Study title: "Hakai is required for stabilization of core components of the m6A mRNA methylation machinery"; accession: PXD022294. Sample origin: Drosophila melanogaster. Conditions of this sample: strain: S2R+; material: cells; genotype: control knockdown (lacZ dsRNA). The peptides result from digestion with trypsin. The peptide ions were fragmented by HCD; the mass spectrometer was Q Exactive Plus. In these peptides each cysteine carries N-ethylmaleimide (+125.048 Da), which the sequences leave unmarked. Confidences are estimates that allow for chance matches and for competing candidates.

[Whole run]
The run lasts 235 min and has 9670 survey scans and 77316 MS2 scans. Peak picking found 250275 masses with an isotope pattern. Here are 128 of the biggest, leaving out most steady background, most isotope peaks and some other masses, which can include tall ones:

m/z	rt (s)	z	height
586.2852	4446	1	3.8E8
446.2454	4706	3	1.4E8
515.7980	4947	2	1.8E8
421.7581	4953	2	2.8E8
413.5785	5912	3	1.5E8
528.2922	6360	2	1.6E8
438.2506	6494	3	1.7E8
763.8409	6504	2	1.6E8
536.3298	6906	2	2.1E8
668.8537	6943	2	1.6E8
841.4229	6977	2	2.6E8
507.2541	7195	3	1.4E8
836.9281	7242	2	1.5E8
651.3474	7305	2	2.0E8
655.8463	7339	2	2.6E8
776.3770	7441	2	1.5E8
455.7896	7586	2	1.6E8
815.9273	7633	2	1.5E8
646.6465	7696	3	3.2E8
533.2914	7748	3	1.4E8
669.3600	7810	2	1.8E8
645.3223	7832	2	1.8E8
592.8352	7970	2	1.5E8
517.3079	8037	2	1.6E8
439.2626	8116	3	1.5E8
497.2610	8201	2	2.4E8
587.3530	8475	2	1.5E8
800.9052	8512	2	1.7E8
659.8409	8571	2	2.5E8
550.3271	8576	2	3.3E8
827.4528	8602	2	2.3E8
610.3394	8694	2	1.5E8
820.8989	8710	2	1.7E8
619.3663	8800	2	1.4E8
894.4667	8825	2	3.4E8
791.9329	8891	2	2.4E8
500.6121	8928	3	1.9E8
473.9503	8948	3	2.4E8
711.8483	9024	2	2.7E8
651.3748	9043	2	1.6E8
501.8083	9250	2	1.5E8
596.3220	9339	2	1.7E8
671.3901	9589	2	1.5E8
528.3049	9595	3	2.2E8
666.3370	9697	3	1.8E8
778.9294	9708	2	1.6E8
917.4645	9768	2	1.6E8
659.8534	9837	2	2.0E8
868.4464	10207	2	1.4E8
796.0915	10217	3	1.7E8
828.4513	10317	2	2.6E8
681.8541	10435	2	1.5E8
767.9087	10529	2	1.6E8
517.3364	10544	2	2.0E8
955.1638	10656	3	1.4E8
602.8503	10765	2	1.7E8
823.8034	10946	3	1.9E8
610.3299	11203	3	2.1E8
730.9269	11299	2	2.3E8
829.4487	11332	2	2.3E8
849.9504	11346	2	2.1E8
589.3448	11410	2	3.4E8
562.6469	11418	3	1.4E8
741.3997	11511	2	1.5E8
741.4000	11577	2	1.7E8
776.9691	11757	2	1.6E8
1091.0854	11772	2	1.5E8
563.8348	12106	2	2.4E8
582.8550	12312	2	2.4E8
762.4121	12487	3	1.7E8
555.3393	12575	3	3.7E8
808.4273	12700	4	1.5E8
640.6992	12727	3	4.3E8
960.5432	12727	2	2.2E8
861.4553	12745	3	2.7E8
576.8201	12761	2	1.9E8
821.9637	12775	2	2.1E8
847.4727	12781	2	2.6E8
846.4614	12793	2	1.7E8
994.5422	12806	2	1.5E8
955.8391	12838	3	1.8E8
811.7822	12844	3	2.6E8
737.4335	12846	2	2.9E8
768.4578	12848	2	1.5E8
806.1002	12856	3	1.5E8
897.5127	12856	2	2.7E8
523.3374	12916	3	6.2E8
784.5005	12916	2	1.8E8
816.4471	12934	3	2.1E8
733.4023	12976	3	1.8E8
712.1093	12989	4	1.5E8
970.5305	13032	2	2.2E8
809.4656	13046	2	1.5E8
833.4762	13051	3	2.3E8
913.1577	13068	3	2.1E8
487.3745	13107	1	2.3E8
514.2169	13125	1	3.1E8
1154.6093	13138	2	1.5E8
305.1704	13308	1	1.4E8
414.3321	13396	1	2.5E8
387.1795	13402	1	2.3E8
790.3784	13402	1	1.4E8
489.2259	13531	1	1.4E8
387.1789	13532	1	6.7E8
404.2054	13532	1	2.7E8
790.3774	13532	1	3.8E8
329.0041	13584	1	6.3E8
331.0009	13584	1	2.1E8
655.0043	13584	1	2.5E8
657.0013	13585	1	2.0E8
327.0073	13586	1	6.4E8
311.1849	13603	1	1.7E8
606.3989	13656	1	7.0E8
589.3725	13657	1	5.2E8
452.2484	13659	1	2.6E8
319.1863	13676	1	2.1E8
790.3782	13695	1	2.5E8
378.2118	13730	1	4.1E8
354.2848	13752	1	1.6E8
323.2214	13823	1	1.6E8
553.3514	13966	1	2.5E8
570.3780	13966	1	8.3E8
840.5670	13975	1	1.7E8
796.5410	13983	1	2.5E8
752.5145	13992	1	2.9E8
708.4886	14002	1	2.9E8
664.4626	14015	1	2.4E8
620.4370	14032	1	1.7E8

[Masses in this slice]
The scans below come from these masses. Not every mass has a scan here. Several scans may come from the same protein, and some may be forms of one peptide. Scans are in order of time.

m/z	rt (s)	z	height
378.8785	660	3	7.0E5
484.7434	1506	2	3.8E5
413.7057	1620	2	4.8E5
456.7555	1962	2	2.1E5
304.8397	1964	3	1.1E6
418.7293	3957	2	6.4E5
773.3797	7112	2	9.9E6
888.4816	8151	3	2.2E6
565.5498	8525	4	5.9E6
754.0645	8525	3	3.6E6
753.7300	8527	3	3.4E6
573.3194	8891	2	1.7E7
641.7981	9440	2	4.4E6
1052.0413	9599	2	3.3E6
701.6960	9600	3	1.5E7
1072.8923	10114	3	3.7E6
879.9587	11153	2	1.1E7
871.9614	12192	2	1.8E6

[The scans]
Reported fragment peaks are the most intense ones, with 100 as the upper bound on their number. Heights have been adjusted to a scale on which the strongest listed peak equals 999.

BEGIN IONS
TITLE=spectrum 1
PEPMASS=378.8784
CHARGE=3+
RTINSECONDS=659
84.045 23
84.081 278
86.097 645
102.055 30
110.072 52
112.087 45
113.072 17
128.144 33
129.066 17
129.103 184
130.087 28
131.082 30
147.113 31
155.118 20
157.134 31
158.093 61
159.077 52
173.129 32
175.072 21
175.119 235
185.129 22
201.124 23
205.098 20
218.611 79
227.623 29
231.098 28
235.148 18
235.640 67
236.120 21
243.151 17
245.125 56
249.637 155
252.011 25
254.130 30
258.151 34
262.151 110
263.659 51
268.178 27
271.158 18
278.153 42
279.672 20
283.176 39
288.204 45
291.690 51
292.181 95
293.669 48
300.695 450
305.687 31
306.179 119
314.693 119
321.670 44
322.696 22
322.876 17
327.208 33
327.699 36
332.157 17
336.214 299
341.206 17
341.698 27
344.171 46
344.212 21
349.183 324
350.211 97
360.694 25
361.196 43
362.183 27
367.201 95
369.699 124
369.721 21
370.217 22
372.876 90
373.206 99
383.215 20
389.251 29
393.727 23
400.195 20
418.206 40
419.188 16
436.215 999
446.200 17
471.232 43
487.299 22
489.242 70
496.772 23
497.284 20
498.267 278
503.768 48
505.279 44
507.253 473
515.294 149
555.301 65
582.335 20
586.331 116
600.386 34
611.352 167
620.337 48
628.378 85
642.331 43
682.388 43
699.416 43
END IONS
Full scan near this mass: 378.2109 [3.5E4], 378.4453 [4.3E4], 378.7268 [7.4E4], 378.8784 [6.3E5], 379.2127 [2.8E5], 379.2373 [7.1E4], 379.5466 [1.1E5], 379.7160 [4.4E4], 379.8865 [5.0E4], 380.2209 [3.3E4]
Peak labels:
175.119 → y1 +R
262.151 → y2 +S
349.183 → y3 +S
436.215 → y4 +S
218.611 → y4++
507.253 → y5 +A
254.130 → y5++
620.337 → y6 +L
503.768 → y9++ +RTE
515.294 → b4
258.151 → b4++
628.378 → b5 +L
314.693 → b5++
699.416 → b6 +A
350.211 → b6++
393.727 → b7++ +S
158.093 → y1-NH3
245.125 → y2-NH3
332.157 → y3-NH3
418.206 → y4-H2O
419.188 → y4-NH3
489.242 → y5-H2O
268.178 → b2-NH3
497.284 → b4-H2O
498.267 → b4-NH3
249.637 → b4-NH3++
611.352 → b5-NH3
305.687 → b5-H2O++
306.179 → b5-NH3++
682.388 → b6-NH3
341.206 → b6-H2O++
341.698 → b6-NH3++
487.299 → a4
600.386 → a5
372.876 → precursor-H2O+++
373.206 → precursor-NH3+++
131.082 → internal AS-CO
157.134 → internal LA-CO
159.077 → internal AS
175.072 → internal SS
185.129 → internal LA
231.098 → internal TE
84.045 → imm(E-H2O)
84.081 → imm(K-NH3)
86.097 → imm(L/I)
102.055 → imm(E)
112.087 → imm(R-NH3)
Rank 1: KRTELASSSR (0.99)

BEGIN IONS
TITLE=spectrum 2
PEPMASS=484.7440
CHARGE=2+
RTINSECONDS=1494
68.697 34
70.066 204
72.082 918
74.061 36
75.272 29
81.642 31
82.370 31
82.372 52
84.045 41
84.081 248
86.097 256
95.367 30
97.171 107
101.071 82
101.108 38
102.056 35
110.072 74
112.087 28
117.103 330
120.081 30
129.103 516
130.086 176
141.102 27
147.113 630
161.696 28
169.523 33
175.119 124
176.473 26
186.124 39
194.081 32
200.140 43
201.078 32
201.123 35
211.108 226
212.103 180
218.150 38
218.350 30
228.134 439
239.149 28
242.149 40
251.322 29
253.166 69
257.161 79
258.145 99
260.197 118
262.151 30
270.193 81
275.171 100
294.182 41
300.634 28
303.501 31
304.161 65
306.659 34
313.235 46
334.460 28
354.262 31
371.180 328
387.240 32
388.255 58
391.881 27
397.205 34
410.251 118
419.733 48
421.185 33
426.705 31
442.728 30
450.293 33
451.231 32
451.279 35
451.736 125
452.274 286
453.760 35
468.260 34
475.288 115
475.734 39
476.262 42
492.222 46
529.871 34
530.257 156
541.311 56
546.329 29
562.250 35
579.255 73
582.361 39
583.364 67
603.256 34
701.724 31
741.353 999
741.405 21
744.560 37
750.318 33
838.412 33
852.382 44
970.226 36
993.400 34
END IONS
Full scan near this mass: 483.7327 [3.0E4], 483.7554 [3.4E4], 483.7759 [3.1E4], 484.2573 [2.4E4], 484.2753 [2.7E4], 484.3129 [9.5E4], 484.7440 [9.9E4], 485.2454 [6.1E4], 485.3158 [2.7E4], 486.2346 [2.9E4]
Peak labels:
175.119 → y1 +R
304.161 → y2 +E
530.257 → y4 +PE
741.353 → y6 +PN
371.180 → y6++
228.134 → b2 +VQ
852.382 → y7-NH3
211.108 → b2-NH3
200.140 → a2
475.734 → precursor-H2O++
70.066 → imm(P)
72.082 → imm(V)
84.045 → imm(E-H2O)
101.071 → imm(Q)
102.056 → imm(E)
112.087 → imm(R-NH3)
Rank 1: VQPNPEER (0.85)

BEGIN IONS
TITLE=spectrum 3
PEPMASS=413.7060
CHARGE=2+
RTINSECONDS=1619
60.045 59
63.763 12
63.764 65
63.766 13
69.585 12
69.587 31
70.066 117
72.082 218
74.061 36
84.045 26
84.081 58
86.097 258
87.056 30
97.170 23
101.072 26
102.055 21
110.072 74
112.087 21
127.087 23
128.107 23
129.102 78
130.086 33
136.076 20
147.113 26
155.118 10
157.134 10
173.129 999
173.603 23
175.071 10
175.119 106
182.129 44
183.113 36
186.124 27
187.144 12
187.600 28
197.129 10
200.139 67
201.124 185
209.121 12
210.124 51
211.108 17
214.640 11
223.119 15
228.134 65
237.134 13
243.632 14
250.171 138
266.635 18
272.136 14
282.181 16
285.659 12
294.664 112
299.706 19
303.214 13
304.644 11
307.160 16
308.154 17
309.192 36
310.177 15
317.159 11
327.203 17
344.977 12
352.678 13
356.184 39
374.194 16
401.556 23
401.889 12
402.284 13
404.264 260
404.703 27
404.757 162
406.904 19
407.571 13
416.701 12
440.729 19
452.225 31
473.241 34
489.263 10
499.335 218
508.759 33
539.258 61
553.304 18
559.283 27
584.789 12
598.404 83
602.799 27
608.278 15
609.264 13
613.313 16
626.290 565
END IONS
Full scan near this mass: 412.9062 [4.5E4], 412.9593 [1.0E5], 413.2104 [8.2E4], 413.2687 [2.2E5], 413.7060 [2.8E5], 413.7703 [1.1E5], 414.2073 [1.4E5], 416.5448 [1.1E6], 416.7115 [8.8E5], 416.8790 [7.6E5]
Peak labels:
175.119 → y1 +R
452.225 → y3 +YN
539.258 → y4 +S
626.290 → y5 +S
201.124 → b2 +SI
272.136 → y2-NH3
608.278 → y5-H2O
609.264 → y5-NH3
304.644 → y5-H2O++
183.113 → b2-H2O
60.045 → a1
173.129 → a2
404.703 → precursor-H2O++
175.071 → internal SS
86.097 → imm(L/I)
87.056 → imm(N)
112.087 → imm(R-NH3)
136.076 → imm(Y)
Rank 1: SISSYNR (0.90)
Likely also present: QVVPVKR/2 at m/z 413.27, with b2 228.134, y2 303.214, b3 327.203, y3 402.284, y4 499.335, y5 598.404

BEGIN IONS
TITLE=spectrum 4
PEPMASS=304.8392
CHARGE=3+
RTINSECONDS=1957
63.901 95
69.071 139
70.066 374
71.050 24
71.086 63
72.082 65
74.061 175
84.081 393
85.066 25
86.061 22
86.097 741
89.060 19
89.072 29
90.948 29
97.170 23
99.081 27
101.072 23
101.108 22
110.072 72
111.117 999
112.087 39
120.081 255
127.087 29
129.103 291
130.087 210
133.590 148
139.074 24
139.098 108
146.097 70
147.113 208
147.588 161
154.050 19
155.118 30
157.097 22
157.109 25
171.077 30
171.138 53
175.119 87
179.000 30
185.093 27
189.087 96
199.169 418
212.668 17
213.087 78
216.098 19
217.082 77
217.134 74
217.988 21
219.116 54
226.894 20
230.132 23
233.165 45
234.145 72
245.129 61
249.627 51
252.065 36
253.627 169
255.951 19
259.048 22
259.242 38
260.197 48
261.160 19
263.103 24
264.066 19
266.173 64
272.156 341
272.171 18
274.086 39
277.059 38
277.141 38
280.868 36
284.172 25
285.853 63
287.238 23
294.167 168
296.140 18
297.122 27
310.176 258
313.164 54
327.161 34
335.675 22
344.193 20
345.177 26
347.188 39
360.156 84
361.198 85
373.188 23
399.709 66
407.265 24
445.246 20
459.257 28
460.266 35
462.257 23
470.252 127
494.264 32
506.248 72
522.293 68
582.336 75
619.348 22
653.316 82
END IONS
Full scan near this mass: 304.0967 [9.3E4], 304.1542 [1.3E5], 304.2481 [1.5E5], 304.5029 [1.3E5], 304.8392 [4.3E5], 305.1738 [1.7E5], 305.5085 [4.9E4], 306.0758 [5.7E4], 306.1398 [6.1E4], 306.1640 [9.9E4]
Peak labels:
147.113 → y1 +K
74.061 → y1++
260.197 → y2 +I
407.265 → y3 +F
522.293 → y4 +D
619.348 → y5 +P
310.176 → y5++
294.167 → b2 +RH
147.588 → b2++
506.248 → b4 +PD
253.627 → b4++
653.316 → b5 +F
327.161 → b5++
129.103 → y1-H2O
130.087 → y1-NH3
277.141 → b2-NH3
139.074 → b2-NH3++
266.173 → a2
360.156 → internal PDF
70.066 → imm(P)
84.081 → imm(K-NH3)
86.097 → imm(L/I)
101.108 → imm(K)
110.072 → imm(H)
112.087 → imm(R-NH3)
120.081 → imm(F)
Rank 1: RHPDFIK (0.99)

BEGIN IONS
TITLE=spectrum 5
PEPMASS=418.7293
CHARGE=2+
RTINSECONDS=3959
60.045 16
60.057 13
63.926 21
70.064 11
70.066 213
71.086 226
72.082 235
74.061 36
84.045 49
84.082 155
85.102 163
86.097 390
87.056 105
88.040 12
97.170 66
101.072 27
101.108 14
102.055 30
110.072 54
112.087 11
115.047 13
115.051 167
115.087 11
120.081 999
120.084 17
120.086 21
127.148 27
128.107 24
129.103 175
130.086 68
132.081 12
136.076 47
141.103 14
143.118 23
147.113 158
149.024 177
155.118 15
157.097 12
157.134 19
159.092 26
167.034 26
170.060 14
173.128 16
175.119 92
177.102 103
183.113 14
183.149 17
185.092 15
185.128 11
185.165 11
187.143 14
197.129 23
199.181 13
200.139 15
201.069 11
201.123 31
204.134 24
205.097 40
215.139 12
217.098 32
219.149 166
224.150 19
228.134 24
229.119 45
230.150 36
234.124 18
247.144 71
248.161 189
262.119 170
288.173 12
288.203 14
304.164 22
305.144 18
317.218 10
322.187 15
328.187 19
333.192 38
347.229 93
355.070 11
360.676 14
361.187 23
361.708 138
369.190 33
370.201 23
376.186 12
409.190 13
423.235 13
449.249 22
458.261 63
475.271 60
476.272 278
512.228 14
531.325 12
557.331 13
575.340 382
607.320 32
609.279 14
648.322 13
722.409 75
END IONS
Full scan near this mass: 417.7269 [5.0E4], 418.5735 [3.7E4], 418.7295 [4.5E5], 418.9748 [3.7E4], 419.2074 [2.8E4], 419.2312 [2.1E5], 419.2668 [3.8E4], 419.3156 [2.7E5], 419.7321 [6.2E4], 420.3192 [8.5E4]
Peak labels:
147.113 → y1 +K
248.161 → y2 +T
347.229 → y3 +V
476.272 → y4 +E
575.340 → y5 +V
288.173 → y5++
722.409 → y6 +F
361.708 → y6++
115.051 → b2 +GG
262.119 → b3 +F
361.187 → b4 +V
129.103 → y1-H2O
130.086 → y1-NH3
230.150 → y2-H2O
458.261 → y4-H2O
557.331 → y5-H2O
87.056 → a2
234.124 → a3
333.192 → a4
173.128 → internal VT-CO
177.102 → internal GF-CO
183.113 → internal VT-H2O
201.123 → internal VT
205.097 → internal GF
219.149 → internal FV-CO
229.119 → internal VE
247.144 → internal FV
304.164 → internal GFV
328.187 → internal VEV
376.186 → internal FVE
72.082 → imm(V)
74.061 → imm(T)
84.045 → imm(E-H2O)
84.082 → imm(K-NH3)
101.108 → imm(K)
102.055 → imm(E)
120.081 → imm(F)
Rank 1: GGFVEVTK (0.99)

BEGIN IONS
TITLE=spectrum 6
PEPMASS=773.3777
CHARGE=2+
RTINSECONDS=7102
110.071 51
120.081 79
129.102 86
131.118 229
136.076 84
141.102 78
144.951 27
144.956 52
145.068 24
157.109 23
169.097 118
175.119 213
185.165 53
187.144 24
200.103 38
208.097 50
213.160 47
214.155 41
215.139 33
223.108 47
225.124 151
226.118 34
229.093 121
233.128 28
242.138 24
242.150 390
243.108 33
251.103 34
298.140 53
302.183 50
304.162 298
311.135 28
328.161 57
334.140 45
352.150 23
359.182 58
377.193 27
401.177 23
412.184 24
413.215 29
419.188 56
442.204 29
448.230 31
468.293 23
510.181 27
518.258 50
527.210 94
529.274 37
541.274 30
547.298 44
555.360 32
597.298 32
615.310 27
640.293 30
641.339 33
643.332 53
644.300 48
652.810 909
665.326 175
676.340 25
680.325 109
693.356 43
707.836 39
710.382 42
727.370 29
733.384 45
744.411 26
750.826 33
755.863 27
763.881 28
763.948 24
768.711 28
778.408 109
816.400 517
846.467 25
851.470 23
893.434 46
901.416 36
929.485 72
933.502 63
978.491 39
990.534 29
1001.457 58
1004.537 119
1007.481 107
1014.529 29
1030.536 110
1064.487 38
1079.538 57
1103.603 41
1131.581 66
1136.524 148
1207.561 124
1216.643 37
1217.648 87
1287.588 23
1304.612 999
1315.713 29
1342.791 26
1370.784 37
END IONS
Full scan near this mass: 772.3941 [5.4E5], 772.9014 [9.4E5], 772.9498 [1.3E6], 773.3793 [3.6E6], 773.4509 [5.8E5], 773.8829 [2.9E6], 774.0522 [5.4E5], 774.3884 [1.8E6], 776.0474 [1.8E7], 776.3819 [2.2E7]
Peak labels:
175.119 → y1 +R
304.162 → y2 +E
419.188 → y3 +D
518.258 → y4 +V
665.326 → y5 +F
778.408 → y6 +I
893.434 → y7 +D
1007.481 → y8 +N
1136.524 → y9 +E
1207.561 → y10 +A
1304.612 → y11 +P
652.810 → y11++
242.150 → b2 +IQ
157.109 → y1-H2O
401.177 → y3-H2O
1287.588 → y11-NH3
644.300 → y11-NH3++
707.836 → y12-H2O++
225.124 → b2-NH3
214.155 → a2
141.102 → internal PA-CO
169.097 → internal PA
226.118 → internal QP
298.140 → internal PAE
412.184 → internal PAEN
527.210 → internal PAEND
640.293 → internal PAENDI
120.081 → imm(F)
Rank 1: IQPAENDIFVDER (0.99)

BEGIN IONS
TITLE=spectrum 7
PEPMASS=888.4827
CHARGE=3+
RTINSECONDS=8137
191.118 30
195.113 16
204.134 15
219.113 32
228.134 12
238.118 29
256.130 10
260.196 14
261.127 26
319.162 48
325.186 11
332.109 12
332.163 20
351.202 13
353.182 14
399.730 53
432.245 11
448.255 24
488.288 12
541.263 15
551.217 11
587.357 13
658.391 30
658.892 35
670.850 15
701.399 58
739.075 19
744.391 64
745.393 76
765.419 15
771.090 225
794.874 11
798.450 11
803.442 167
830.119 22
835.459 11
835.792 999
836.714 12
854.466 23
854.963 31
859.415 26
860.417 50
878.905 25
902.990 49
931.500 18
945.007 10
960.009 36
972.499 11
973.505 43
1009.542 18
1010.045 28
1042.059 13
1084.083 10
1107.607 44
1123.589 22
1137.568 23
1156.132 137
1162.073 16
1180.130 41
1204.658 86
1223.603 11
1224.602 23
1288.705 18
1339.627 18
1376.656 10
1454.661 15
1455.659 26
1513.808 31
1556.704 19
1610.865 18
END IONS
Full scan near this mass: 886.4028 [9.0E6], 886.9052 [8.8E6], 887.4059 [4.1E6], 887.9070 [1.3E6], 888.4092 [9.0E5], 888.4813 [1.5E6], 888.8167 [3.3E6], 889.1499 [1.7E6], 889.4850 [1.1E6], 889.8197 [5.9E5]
Peak labels:
260.196 → y2 +LK
1288.705 → y12
1513.808 → y14 +PQ
1610.865 → y15 +P
854.466 → y16++ +P
902.990 → y17++ +P
931.500 → y18++ +G
960.009 → y19++ +G
1009.542 → y20++ +V
1107.607 → y22++ +PV
1156.132 → y23++ +P
1204.658 → y24++ +P
803.442 → y24+++
835.792 → y25+++ +P
256.130 → b3 +GTP
353.182 → b4 +P
238.118 → b3-H2O
228.134 → a3
325.186 → a4
854.963 → y16++ 13C
1010.045 → y20++ 13C
Rank 1: GTPPPPVVGGPPPPQGSGSPRPLNYLK (0.90)

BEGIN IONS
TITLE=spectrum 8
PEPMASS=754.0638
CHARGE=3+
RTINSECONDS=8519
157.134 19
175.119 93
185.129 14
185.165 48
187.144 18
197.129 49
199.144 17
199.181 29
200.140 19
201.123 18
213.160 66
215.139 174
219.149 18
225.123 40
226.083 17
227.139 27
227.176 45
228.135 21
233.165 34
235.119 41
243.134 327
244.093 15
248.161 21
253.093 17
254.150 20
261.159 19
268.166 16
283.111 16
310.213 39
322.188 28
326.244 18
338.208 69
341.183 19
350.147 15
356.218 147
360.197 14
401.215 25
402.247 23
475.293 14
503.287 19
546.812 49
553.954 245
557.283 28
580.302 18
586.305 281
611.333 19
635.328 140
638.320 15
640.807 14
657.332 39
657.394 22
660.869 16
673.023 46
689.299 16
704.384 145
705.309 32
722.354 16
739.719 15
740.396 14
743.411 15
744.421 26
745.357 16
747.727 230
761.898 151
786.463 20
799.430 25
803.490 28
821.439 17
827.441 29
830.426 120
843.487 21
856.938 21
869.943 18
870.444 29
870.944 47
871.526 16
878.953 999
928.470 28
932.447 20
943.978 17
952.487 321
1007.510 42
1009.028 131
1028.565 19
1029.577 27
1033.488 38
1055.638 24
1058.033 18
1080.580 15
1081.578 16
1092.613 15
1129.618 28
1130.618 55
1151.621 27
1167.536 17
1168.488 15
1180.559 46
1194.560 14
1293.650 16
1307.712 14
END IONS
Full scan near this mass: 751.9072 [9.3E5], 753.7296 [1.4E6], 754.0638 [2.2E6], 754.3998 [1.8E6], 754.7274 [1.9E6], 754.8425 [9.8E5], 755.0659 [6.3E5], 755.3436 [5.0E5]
Peak labels:
175.119 → y1 +R
803.490 → y6
402.247 → y6++
1092.613 → y9 +STT
546.812 → y9++
611.333 → y10++ +E
660.869 → y11++ +V
704.384 → y12++ +S
761.898 → y13++ +D
830.426 → y14++ +H
878.953 → y15++ +P
952.487 → y16++ +F
635.328 → y16+++
1009.028 → y17++ +I
673.023 → y17+++
243.134 → b2 +EL
356.218 → b3 +I
503.287 → b4 +F
786.463 → y6-NH3
869.943 → y15-H2O++
870.444 → y15-NH3++
943.978 → y16-NH3++
225.123 → b2-H2O
338.208 → b3-H2O
360.197 → b6-H2O++
215.139 → a2
475.293 → a4
747.727 → precursor-H2O+++
185.165 → internal VL-CO
197.129 → internal PV
199.181 → internal LI-CO
213.160 → internal VL
227.176 → internal LI
233.165 → internal IF-CO
235.119 → internal PH
253.093 → internal HD
261.159 → internal IF
310.213 → internal PVL
350.147 → internal PHD
870.944 → y15-NH3++ 13C
Rank 1: ELIFPHDSVESTTPVLYRR selected as M+1 (0.99)

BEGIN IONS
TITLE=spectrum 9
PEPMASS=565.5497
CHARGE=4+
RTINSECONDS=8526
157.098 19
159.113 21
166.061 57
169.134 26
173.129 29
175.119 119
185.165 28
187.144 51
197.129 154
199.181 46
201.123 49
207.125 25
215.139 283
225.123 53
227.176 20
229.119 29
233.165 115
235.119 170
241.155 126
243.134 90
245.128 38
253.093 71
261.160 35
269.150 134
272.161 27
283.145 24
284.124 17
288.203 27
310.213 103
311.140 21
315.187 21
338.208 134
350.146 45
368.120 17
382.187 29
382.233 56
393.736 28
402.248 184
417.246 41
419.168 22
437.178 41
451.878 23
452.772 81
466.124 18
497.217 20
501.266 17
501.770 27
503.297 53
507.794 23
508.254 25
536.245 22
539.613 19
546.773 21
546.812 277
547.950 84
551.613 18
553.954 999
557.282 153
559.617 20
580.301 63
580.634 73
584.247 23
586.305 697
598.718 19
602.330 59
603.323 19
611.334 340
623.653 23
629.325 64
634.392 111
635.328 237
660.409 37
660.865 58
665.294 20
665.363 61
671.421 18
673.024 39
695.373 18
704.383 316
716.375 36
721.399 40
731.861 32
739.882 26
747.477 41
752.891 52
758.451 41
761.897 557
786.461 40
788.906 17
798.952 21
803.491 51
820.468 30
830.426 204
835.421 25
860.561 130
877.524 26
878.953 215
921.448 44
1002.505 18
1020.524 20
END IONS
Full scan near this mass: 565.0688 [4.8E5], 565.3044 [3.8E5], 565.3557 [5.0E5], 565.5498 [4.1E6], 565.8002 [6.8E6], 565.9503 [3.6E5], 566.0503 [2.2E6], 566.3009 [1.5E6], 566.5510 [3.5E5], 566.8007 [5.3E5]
Peak labels:
175.119 → y1 +R
803.491 → y6
402.248 → y6++
452.772 → y7++ +T
503.297 → y8++ +T
546.812 → y9++ +S
611.334 → y10++ +E
660.865 → y11++ +V
704.383 → y12++ +S
761.897 → y13++ +D
830.426 → y14++ +H
553.954 → y14+++
878.953 → y15++ +P
586.305 → y15+++
635.328 → y16+++ +F
673.024 → y17+++ +I
243.134 → b2 +EL
786.461 → y6-NH3
393.736 → y6-NH3++
602.330 → y10-H2O++
695.373 → y12-H2O++
752.891 → y13-H2O++
225.123 → b2-H2O
338.208 → b3-H2O
921.448 → b8-H2O
1020.524 → b9-H2O
215.139 → a2
169.134 → internal PV-CO
197.129 → internal PV
199.181 → internal LI-CO
201.123 → internal VE-CO
207.125 → internal PH-CO
227.176 → internal LI
229.119 → internal VE
233.165 → internal IF-CO
235.119 → internal PH
245.128 → internal FP
253.093 → internal HD
261.160 → internal IF
310.213 → internal PVL
350.146 → internal PHD
382.187 → internal FPH
437.178 → internal PHDS
497.217 → internal FPHD
536.245 → internal PHDSV
665.294 → internal PHDSVE
Rank 1: ELIFPHDSVESTTPVLYRR (0.99)

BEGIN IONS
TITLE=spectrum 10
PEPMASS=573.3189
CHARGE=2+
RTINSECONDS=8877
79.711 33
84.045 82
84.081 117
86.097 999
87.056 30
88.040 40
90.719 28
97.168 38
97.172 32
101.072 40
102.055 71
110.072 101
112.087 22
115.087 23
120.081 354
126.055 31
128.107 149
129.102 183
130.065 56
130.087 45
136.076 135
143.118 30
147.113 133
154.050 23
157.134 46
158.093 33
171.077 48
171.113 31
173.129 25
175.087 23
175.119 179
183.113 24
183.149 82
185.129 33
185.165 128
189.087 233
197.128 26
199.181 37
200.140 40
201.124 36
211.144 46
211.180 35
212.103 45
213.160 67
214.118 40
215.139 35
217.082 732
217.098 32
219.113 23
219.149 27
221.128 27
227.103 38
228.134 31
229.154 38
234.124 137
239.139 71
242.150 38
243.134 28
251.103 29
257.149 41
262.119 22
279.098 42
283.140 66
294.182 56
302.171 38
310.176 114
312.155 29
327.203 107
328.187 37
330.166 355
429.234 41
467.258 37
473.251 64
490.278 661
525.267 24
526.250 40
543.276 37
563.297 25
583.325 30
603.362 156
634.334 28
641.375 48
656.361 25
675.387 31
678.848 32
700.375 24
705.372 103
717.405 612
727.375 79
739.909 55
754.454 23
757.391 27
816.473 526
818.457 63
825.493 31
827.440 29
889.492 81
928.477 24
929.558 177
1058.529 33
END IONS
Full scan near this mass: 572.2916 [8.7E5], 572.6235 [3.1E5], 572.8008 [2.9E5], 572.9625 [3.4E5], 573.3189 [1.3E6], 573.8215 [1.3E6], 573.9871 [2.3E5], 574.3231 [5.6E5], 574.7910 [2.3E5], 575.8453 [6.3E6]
Peak labels:
175.119 → y1 +R
490.278 → y4 +PFA
603.362 → y5 +I
717.405 → y6 +N
816.473 → y7 +V
929.558 → y8 +I
217.082 → b2 +SE
330.166 → b3 +I
429.234 → b4 +V
543.276 → b5 +N
656.361 → b6 +I
158.093 → y1-NH3
473.251 → y4-NH3
700.375 → y6-NH3
312.155 → b3-H2O
525.267 → b5-H2O
526.250 → b5-NH3
189.087 → a2
302.171 → a3
183.149 → internal IP-CO
185.165 → internal IV-CO
200.140 → internal NI-CO
211.144 → internal IP
213.160 → internal IV
214.118 → internal VN
215.139 → internal EI-CO
219.113 → internal FA
228.134 → internal NI
243.134 → internal EI
327.203 → internal IVN
84.045 → imm(E-H2O)
86.097 → imm(L/I)
87.056 → imm(N)
102.055 → imm(E)
112.087 → imm(R-NH3)
120.081 → imm(F)
Rank 1: SEIVNIPFAR (0.99)

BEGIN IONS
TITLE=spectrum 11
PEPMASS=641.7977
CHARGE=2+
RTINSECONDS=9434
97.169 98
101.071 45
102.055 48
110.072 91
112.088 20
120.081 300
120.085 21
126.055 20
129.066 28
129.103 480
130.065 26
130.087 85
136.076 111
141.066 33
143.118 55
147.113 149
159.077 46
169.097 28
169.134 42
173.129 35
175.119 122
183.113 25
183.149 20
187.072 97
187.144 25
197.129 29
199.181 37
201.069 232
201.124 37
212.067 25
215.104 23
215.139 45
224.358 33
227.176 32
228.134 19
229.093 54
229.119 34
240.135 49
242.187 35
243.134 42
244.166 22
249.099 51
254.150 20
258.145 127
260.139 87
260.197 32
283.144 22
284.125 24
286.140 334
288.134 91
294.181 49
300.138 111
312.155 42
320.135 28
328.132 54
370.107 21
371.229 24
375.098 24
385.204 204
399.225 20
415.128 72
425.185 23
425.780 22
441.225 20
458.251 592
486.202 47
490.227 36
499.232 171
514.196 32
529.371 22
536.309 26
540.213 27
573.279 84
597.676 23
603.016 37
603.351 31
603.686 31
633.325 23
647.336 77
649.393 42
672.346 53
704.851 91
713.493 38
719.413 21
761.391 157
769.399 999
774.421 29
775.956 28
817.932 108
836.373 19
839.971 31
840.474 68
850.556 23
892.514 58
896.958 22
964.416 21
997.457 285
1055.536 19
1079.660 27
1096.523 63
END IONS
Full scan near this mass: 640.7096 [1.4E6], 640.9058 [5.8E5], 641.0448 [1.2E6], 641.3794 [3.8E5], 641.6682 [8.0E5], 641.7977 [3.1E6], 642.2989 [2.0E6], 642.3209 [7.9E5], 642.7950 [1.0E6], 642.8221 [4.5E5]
Peak labels:
175.119 → y1 +R
458.251 → y3 +PW
573.279 → y4 +D
672.346 → y5 +V
769.399 → y6 +P
385.204 → y6++
997.457 → y7 +C
499.232 → y7++
1096.523 → y8 +V
187.072 → b2 +AD
286.140 → b3 +V
514.196 → b4 +C
441.225 → y3-NH3
490.227 → y7-H2O++
159.077 → a2
258.145 → a3
486.202 → a4
169.134 → internal PV-CO
197.129 → internal PV
215.104 → internal DV
300.138 → internal VC-CO
312.155 → internal PVD
328.132 → internal VC
425.185 → internal VCP
540.213 → internal DVCP
112.088 → imm(R-NH3)
Rank 1: ADVCPVDPWR (0.99)

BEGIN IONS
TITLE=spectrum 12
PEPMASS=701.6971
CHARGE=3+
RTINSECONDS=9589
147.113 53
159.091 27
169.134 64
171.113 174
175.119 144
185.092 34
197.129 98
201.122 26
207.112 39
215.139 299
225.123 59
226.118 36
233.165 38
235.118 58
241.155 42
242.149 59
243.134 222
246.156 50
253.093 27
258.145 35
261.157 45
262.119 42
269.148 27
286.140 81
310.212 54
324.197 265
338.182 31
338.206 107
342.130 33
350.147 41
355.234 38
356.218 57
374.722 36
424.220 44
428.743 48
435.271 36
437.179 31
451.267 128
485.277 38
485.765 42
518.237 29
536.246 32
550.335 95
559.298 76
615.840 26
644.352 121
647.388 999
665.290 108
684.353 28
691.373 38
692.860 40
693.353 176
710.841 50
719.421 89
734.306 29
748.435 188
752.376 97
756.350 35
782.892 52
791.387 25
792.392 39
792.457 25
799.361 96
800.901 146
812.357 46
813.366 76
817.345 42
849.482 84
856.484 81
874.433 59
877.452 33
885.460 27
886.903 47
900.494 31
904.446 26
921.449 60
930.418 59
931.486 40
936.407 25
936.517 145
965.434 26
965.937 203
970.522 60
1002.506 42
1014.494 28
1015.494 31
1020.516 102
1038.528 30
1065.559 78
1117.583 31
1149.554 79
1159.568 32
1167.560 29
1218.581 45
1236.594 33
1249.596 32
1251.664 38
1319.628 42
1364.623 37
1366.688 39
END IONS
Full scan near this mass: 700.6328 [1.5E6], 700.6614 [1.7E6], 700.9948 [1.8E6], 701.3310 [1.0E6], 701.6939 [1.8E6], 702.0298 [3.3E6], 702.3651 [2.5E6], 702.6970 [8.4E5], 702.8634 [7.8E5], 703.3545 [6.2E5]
Against scan 9, this peptide measures about 156.10 Da lighter. Recurring here: scan 9's b2 and y1. Shifted by that mass, divided by the ion's charge: that scan's y6 to 647.388 (y5 here), y6++ to 324.197 (y5++ here), y7++ to 374.722 (y6++ here), y14++ to 752.376 (y13++ here), y15++ to 800.901 (y14++ here).
Peak labels:
175.119 → y1 +R
338.182 → y2 +Y
451.267 → y3 +L
550.335 → y4 +V
647.388 → y5 +P
324.197 → y5++
748.435 → y6 +T
374.722 → y6++
849.482 → y7 +T
936.517 → y8 +S
1065.559 → y9 +E
1251.664 → y11 +SV
1366.688 → y12 +D
752.376 → y13++ +H
800.901 → y14++ +P
874.433 → y15++ +F
243.134 → b2 +EL
356.218 → b3 +I
1038.528 → b9
1167.560 → b10 +E
792.392 → y14-NH3++
225.123 → b2-H2O
338.206 → b3-H2O
485.277 → b4-H2O
921.449 → b8-H2O
1020.516 → b9-H2O
1149.554 → b10-H2O
1236.594 → b11-H2O
215.139 → a2
169.134 → internal PV-CO
197.129 → internal PV
235.118 → internal PH
253.093 → internal HD
310.212 → internal PVL
350.147 → internal PHD
437.179 → internal PHDS
536.246 → internal PHDSV
665.290 → internal PHDSVE
Rank 1: ELIFPHDSVESTTPVLYR (0.99)

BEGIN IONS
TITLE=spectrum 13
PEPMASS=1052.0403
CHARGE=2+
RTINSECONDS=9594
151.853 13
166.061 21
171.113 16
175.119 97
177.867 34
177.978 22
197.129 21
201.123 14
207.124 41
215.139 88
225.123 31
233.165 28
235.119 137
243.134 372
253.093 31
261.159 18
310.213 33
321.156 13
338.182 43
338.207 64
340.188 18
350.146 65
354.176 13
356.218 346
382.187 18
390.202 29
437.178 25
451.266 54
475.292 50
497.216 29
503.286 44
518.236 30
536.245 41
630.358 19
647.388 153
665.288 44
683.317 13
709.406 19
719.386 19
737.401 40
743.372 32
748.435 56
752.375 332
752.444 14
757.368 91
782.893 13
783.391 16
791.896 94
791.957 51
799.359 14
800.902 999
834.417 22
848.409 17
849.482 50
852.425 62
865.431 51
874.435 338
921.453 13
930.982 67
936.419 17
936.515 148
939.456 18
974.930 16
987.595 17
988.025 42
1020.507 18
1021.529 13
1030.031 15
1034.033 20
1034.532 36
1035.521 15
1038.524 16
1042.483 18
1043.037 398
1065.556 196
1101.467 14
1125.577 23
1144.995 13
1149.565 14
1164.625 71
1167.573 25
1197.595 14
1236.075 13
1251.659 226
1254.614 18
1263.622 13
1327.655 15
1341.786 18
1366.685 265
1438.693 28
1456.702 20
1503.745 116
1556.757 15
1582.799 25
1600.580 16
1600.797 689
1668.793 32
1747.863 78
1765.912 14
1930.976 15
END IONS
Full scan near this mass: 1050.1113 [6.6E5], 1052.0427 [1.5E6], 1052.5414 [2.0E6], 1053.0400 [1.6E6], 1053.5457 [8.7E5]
Same neutral mass as scan 12, in a different charge state and at about the same time. The peaks in common include that scan's y7, y8, y9, y11, y12, y13++, y14++ and y15++.
Peak labels:
175.119 → y1 +R
338.182 → y2 +Y
451.266 → y3 +L
647.388 → y5 +PV
748.435 → y6 +T
849.482 → y7 +T
936.515 → y8 +S
1065.556 → y9 +E
1164.625 → y10 +V
1251.659 → y11 +S
1366.685 → y12 +D
1503.745 → y13 +H
752.375 → y13++
1600.797 → y14 +P
800.902 → y14++
1747.863 → y15 +F
874.435 → y15++
930.982 → y16++ +I
243.134 → b2 +EL
356.218 → b3 +I
503.286 → b4 +F
737.401 → b6 +PH
852.425 → b7 +D
939.456 → b8 +S
1038.524 → b9 +V
1167.573 → b10 +E
1456.702 → b13 +STT
1765.912 → b16 +PVL
321.156 → y2-NH3
630.358 → y5-NH3
743.372 → y13-H2O++
1582.799 → y14-H2O
791.896 → y14-H2O++
865.431 → y15-H2O++
225.123 → b2-H2O
338.207 → b3-H2O
719.386 → b6-H2O
834.417 → b7-H2O
921.453 → b8-H2O
1020.507 → b9-H2O
1149.565 → b10-H2O
1438.693 → b13-H2O
215.139 → a2
475.292 → a4
709.406 → a6
1043.037 → precursor-H2O++
197.129 → internal PV
207.124 → internal PH-CO
233.165 → internal IF-CO
235.119 → internal PH
253.093 → internal HD
261.159 → internal IF
310.213 → internal PVL
350.146 → internal PHD
382.187 → internal FPH
437.178 → internal PHDS
497.216 → internal FPHD
536.245 → internal PHDSV
665.288 → internal PHDSVE
Rank 1: ELIFPHDSVESTTPVLYR (0.99)

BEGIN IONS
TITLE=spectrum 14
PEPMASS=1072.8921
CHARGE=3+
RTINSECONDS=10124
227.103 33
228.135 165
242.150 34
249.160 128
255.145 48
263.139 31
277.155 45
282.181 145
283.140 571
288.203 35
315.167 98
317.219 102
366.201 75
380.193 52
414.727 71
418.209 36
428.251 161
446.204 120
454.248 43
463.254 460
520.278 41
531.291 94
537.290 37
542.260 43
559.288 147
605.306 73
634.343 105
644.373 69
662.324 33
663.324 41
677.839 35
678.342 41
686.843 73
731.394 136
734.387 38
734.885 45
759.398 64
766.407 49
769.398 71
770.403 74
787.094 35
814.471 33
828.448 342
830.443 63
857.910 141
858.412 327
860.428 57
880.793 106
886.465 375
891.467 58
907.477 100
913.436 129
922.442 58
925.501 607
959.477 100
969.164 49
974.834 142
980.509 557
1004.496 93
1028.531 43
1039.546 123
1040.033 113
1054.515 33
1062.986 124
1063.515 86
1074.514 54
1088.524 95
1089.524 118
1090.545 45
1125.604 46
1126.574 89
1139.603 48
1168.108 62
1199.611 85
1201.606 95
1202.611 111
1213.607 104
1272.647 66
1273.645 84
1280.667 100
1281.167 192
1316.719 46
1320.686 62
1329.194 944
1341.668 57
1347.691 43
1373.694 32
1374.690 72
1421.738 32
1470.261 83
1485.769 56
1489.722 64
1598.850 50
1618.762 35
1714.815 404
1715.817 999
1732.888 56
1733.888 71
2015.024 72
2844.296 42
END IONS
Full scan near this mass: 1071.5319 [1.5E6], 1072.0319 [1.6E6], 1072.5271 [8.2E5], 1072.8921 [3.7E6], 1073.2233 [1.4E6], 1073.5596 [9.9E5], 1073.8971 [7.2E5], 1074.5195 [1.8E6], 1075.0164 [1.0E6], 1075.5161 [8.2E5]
Peak labels:
537.290 → y4
634.343 → y5 +P
731.394 → y6 +P
366.201 → y6++
828.448 → y7 +P
414.727 → y7++
925.501 → y8 +P
463.254 → y8++
1039.546 → y9 +N
520.278 → y9++
1126.574 → y10 +S
1213.607 → y11 +S
1341.668 → y12 +Q
1139.603 → y21++
1168.108 → y22++ +G
1280.667 → y24++ +PQ
1329.194 → y25++ +P
1421.738 → y27++ +GQ
1470.261 → y28++ +P
980.509 → y28+++
277.155 → b2 +YI
559.288 → b5 +PGQ
1320.686 → y25-NH3++
542.260 → b5-NH3
249.160 → a2
531.291 → a5
283.140 → internal PGQ
315.167 → internal LNS
380.193 → internal PGQP
428.251 → internal LNSL
605.306 → internal PGQPPQ
1281.167 → y24++ 13C
Rank 1: YIPGQPPQGPTPTLNSLLQSSNPPPPPQHR selected as M+1 (0.99)

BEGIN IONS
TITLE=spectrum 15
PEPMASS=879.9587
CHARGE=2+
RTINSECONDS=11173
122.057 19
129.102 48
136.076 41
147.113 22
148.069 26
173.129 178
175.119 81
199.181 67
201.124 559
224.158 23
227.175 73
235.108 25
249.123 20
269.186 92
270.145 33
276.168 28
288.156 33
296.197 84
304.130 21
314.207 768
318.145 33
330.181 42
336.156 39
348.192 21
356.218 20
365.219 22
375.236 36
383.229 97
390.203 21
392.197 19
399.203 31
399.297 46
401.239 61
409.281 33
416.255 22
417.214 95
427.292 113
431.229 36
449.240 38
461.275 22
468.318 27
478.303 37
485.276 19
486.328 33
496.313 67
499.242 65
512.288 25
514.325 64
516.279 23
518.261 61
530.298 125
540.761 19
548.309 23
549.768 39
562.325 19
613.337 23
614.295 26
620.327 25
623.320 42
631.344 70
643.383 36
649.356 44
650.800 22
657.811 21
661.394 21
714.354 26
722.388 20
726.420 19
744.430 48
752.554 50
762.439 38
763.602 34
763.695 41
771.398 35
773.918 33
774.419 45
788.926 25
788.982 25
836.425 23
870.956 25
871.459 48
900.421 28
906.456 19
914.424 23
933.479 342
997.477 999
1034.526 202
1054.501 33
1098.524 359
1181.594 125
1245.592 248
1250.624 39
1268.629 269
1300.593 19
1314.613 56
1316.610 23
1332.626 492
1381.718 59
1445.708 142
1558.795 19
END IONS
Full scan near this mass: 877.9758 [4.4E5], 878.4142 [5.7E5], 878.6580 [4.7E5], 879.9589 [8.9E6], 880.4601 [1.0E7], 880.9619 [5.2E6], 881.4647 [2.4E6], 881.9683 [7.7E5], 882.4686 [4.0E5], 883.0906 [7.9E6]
Peak labels:
175.119 → y1 +R
276.168 → y2 +T
375.236 → y3 +V
623.320 → y5 +TM(ox)
900.421 → y7 +NY
997.477 → y8 +P
499.242 → y8++
1098.524 → y9 +T
549.768 → y9++
1245.592 → y10 +F
1332.626 → y11 +S
1445.708 → y12 +L
1558.795 → y13 +L
201.124 → b2 +SL
314.207 → b3 +L
427.292 → b4 +L
514.325 → b5 +S
661.394 → b6 +F
762.439 → b7 +T
722.388 → y6-CH4SO
836.425 → y7-CH4SO
933.479 → y8-CH4SO
1034.526 → y9-CH4SO
540.761 → y9-H2O++
1181.594 → y10-CH4SO
614.295 → y10-H2O++
1268.629 → y11-CH4SO
1314.613 → y11-H2O
657.811 → y11-H2O++
1381.718 → y12-CH4SO
714.354 → y12-H2O++
296.197 → b3-H2O
409.281 → b4-H2O
496.313 → b5-H2O
643.383 → b6-H2O
744.430 → b7-H2O
173.129 → a2
399.297 → a4
486.328 → a5
870.956 → precursor-H2O++
199.181 → internal LL-CO
227.175 → internal LL
235.108 → internal SF
249.123 → internal FT
318.145 → internal SFT-H2O
330.181 → internal LSF-H2O
336.156 → internal SFT
348.192 → internal LSF
449.240 → internal LSFT
461.275 → internal LLSF
136.076 → imm(Y)
871.459 → precursor-H2O++ 13C
Rank 1: SLLLSFTPNYTM(ox)VTR (0.99)

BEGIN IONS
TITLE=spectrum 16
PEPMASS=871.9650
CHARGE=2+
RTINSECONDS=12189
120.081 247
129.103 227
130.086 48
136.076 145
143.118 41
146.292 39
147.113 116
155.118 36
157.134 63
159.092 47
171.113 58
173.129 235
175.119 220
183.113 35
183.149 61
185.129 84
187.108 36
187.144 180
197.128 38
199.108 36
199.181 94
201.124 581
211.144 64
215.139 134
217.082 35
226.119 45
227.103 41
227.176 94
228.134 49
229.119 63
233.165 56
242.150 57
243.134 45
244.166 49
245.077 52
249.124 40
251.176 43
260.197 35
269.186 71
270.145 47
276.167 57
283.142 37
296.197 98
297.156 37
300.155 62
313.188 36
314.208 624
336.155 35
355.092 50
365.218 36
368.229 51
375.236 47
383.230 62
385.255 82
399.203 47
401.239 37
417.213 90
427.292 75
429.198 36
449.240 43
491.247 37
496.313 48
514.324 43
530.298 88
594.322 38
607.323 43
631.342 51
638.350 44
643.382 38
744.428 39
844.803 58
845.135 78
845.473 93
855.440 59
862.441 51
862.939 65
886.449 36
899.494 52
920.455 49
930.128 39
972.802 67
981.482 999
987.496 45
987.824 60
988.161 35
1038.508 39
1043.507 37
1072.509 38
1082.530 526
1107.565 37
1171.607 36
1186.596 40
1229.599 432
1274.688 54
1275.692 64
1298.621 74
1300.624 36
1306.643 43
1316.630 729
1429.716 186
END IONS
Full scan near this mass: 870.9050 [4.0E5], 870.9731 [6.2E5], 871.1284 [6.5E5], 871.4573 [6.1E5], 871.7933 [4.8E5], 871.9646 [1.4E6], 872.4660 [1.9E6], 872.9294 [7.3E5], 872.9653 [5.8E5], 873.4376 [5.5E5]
Against scan 15, the neutral mass is about 15.99 Da lighter. Shared peaks include that scan's b2, b3, b4, b5, y1, y2 and y3. Moved by the same mass, divided by the ion's charge: that scan's y5 to 607.323, y8 to 981.482, y8++ to 491.247, y9 to 1082.530, y10 to 1229.599.
Peak labels:
175.119 → y1 +R
276.167 → y2 +T
375.236 → y3 +V
607.323 → y5 +TM
981.482 → y8 +PNY
491.247 → y8++
1082.530 → y9 +T
1229.599 → y10 +F
1316.630 → y11 +S
1429.716 → y12 +L
201.124 → b2 +SL
314.208 → b3 +L
427.292 → b4 +L
514.324 → b5 +S
1298.621 → y11-H2O
183.113 → b2-H2O
296.197 → b3-H2O
496.313 → b5-H2O
643.382 → b6-H2O
744.428 → b7-H2O
173.129 → a2
171.113 → internal TP-CO
199.108 → internal TP
199.181 → internal LL-CO
227.176 → internal LL
249.124 → internal FT
336.155 → internal SFT
449.240 → internal LSFT
120.081 → imm(F)
136.076 → imm(Y)
Rank 1: SLLLSFTPNYTMVTR (0.99)

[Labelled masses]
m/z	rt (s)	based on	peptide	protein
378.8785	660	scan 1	KRTELASSSR	osa
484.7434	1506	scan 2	VQPNPEER	osa
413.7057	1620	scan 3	SISSYNR	osa
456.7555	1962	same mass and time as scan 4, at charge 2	RHPDFIK	osa
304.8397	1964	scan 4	RHPDFIK	osa
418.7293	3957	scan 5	GGFVEVTK	osa
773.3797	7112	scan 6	IQPAENDIFVDER	osa
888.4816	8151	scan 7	GTPPPPVVGGPPPPQGSGSPRPLNYLK	osa
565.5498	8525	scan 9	ELIFPHDSVESTTPVLYRR	osa
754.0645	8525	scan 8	ELIFPHDSVESTTPVLYRR selected as M+1	osa
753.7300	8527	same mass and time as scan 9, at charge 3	ELIFPHDSVESTTPVLYRR	osa
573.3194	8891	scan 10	SEIVNIPFAR	osa
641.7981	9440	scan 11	ADVCPVDPWR	osa
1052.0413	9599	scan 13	ELIFPHDSVESTTPVLYR	osa
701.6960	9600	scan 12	ELIFPHDSVESTTPVLYR	osa
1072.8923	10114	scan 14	YIPGQPPQGPTPTLNSLLQSSNPPPPPQHR selected as M+1	osa
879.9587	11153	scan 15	SLLLSFTPNYTM(ox)VTR	osa
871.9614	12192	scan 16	SLLLSFTPNYTMVTR	osa

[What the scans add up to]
- Scans 1, 2, 3, 4, 5, 6, 7, 8, 9, 10, 11, 12, 13, 14, 15 and 16: 13 peptides of Trithorax group protein osa (osa, Q8IN94). These scans cover residues 202-231, 746-772, 1045-1052, 1483-1489, 1773-1791, 1797-1806, 1905-1911, 1946-1968, 1975-1987, 2029-2038 and 2048-2057 of its 2716 residues.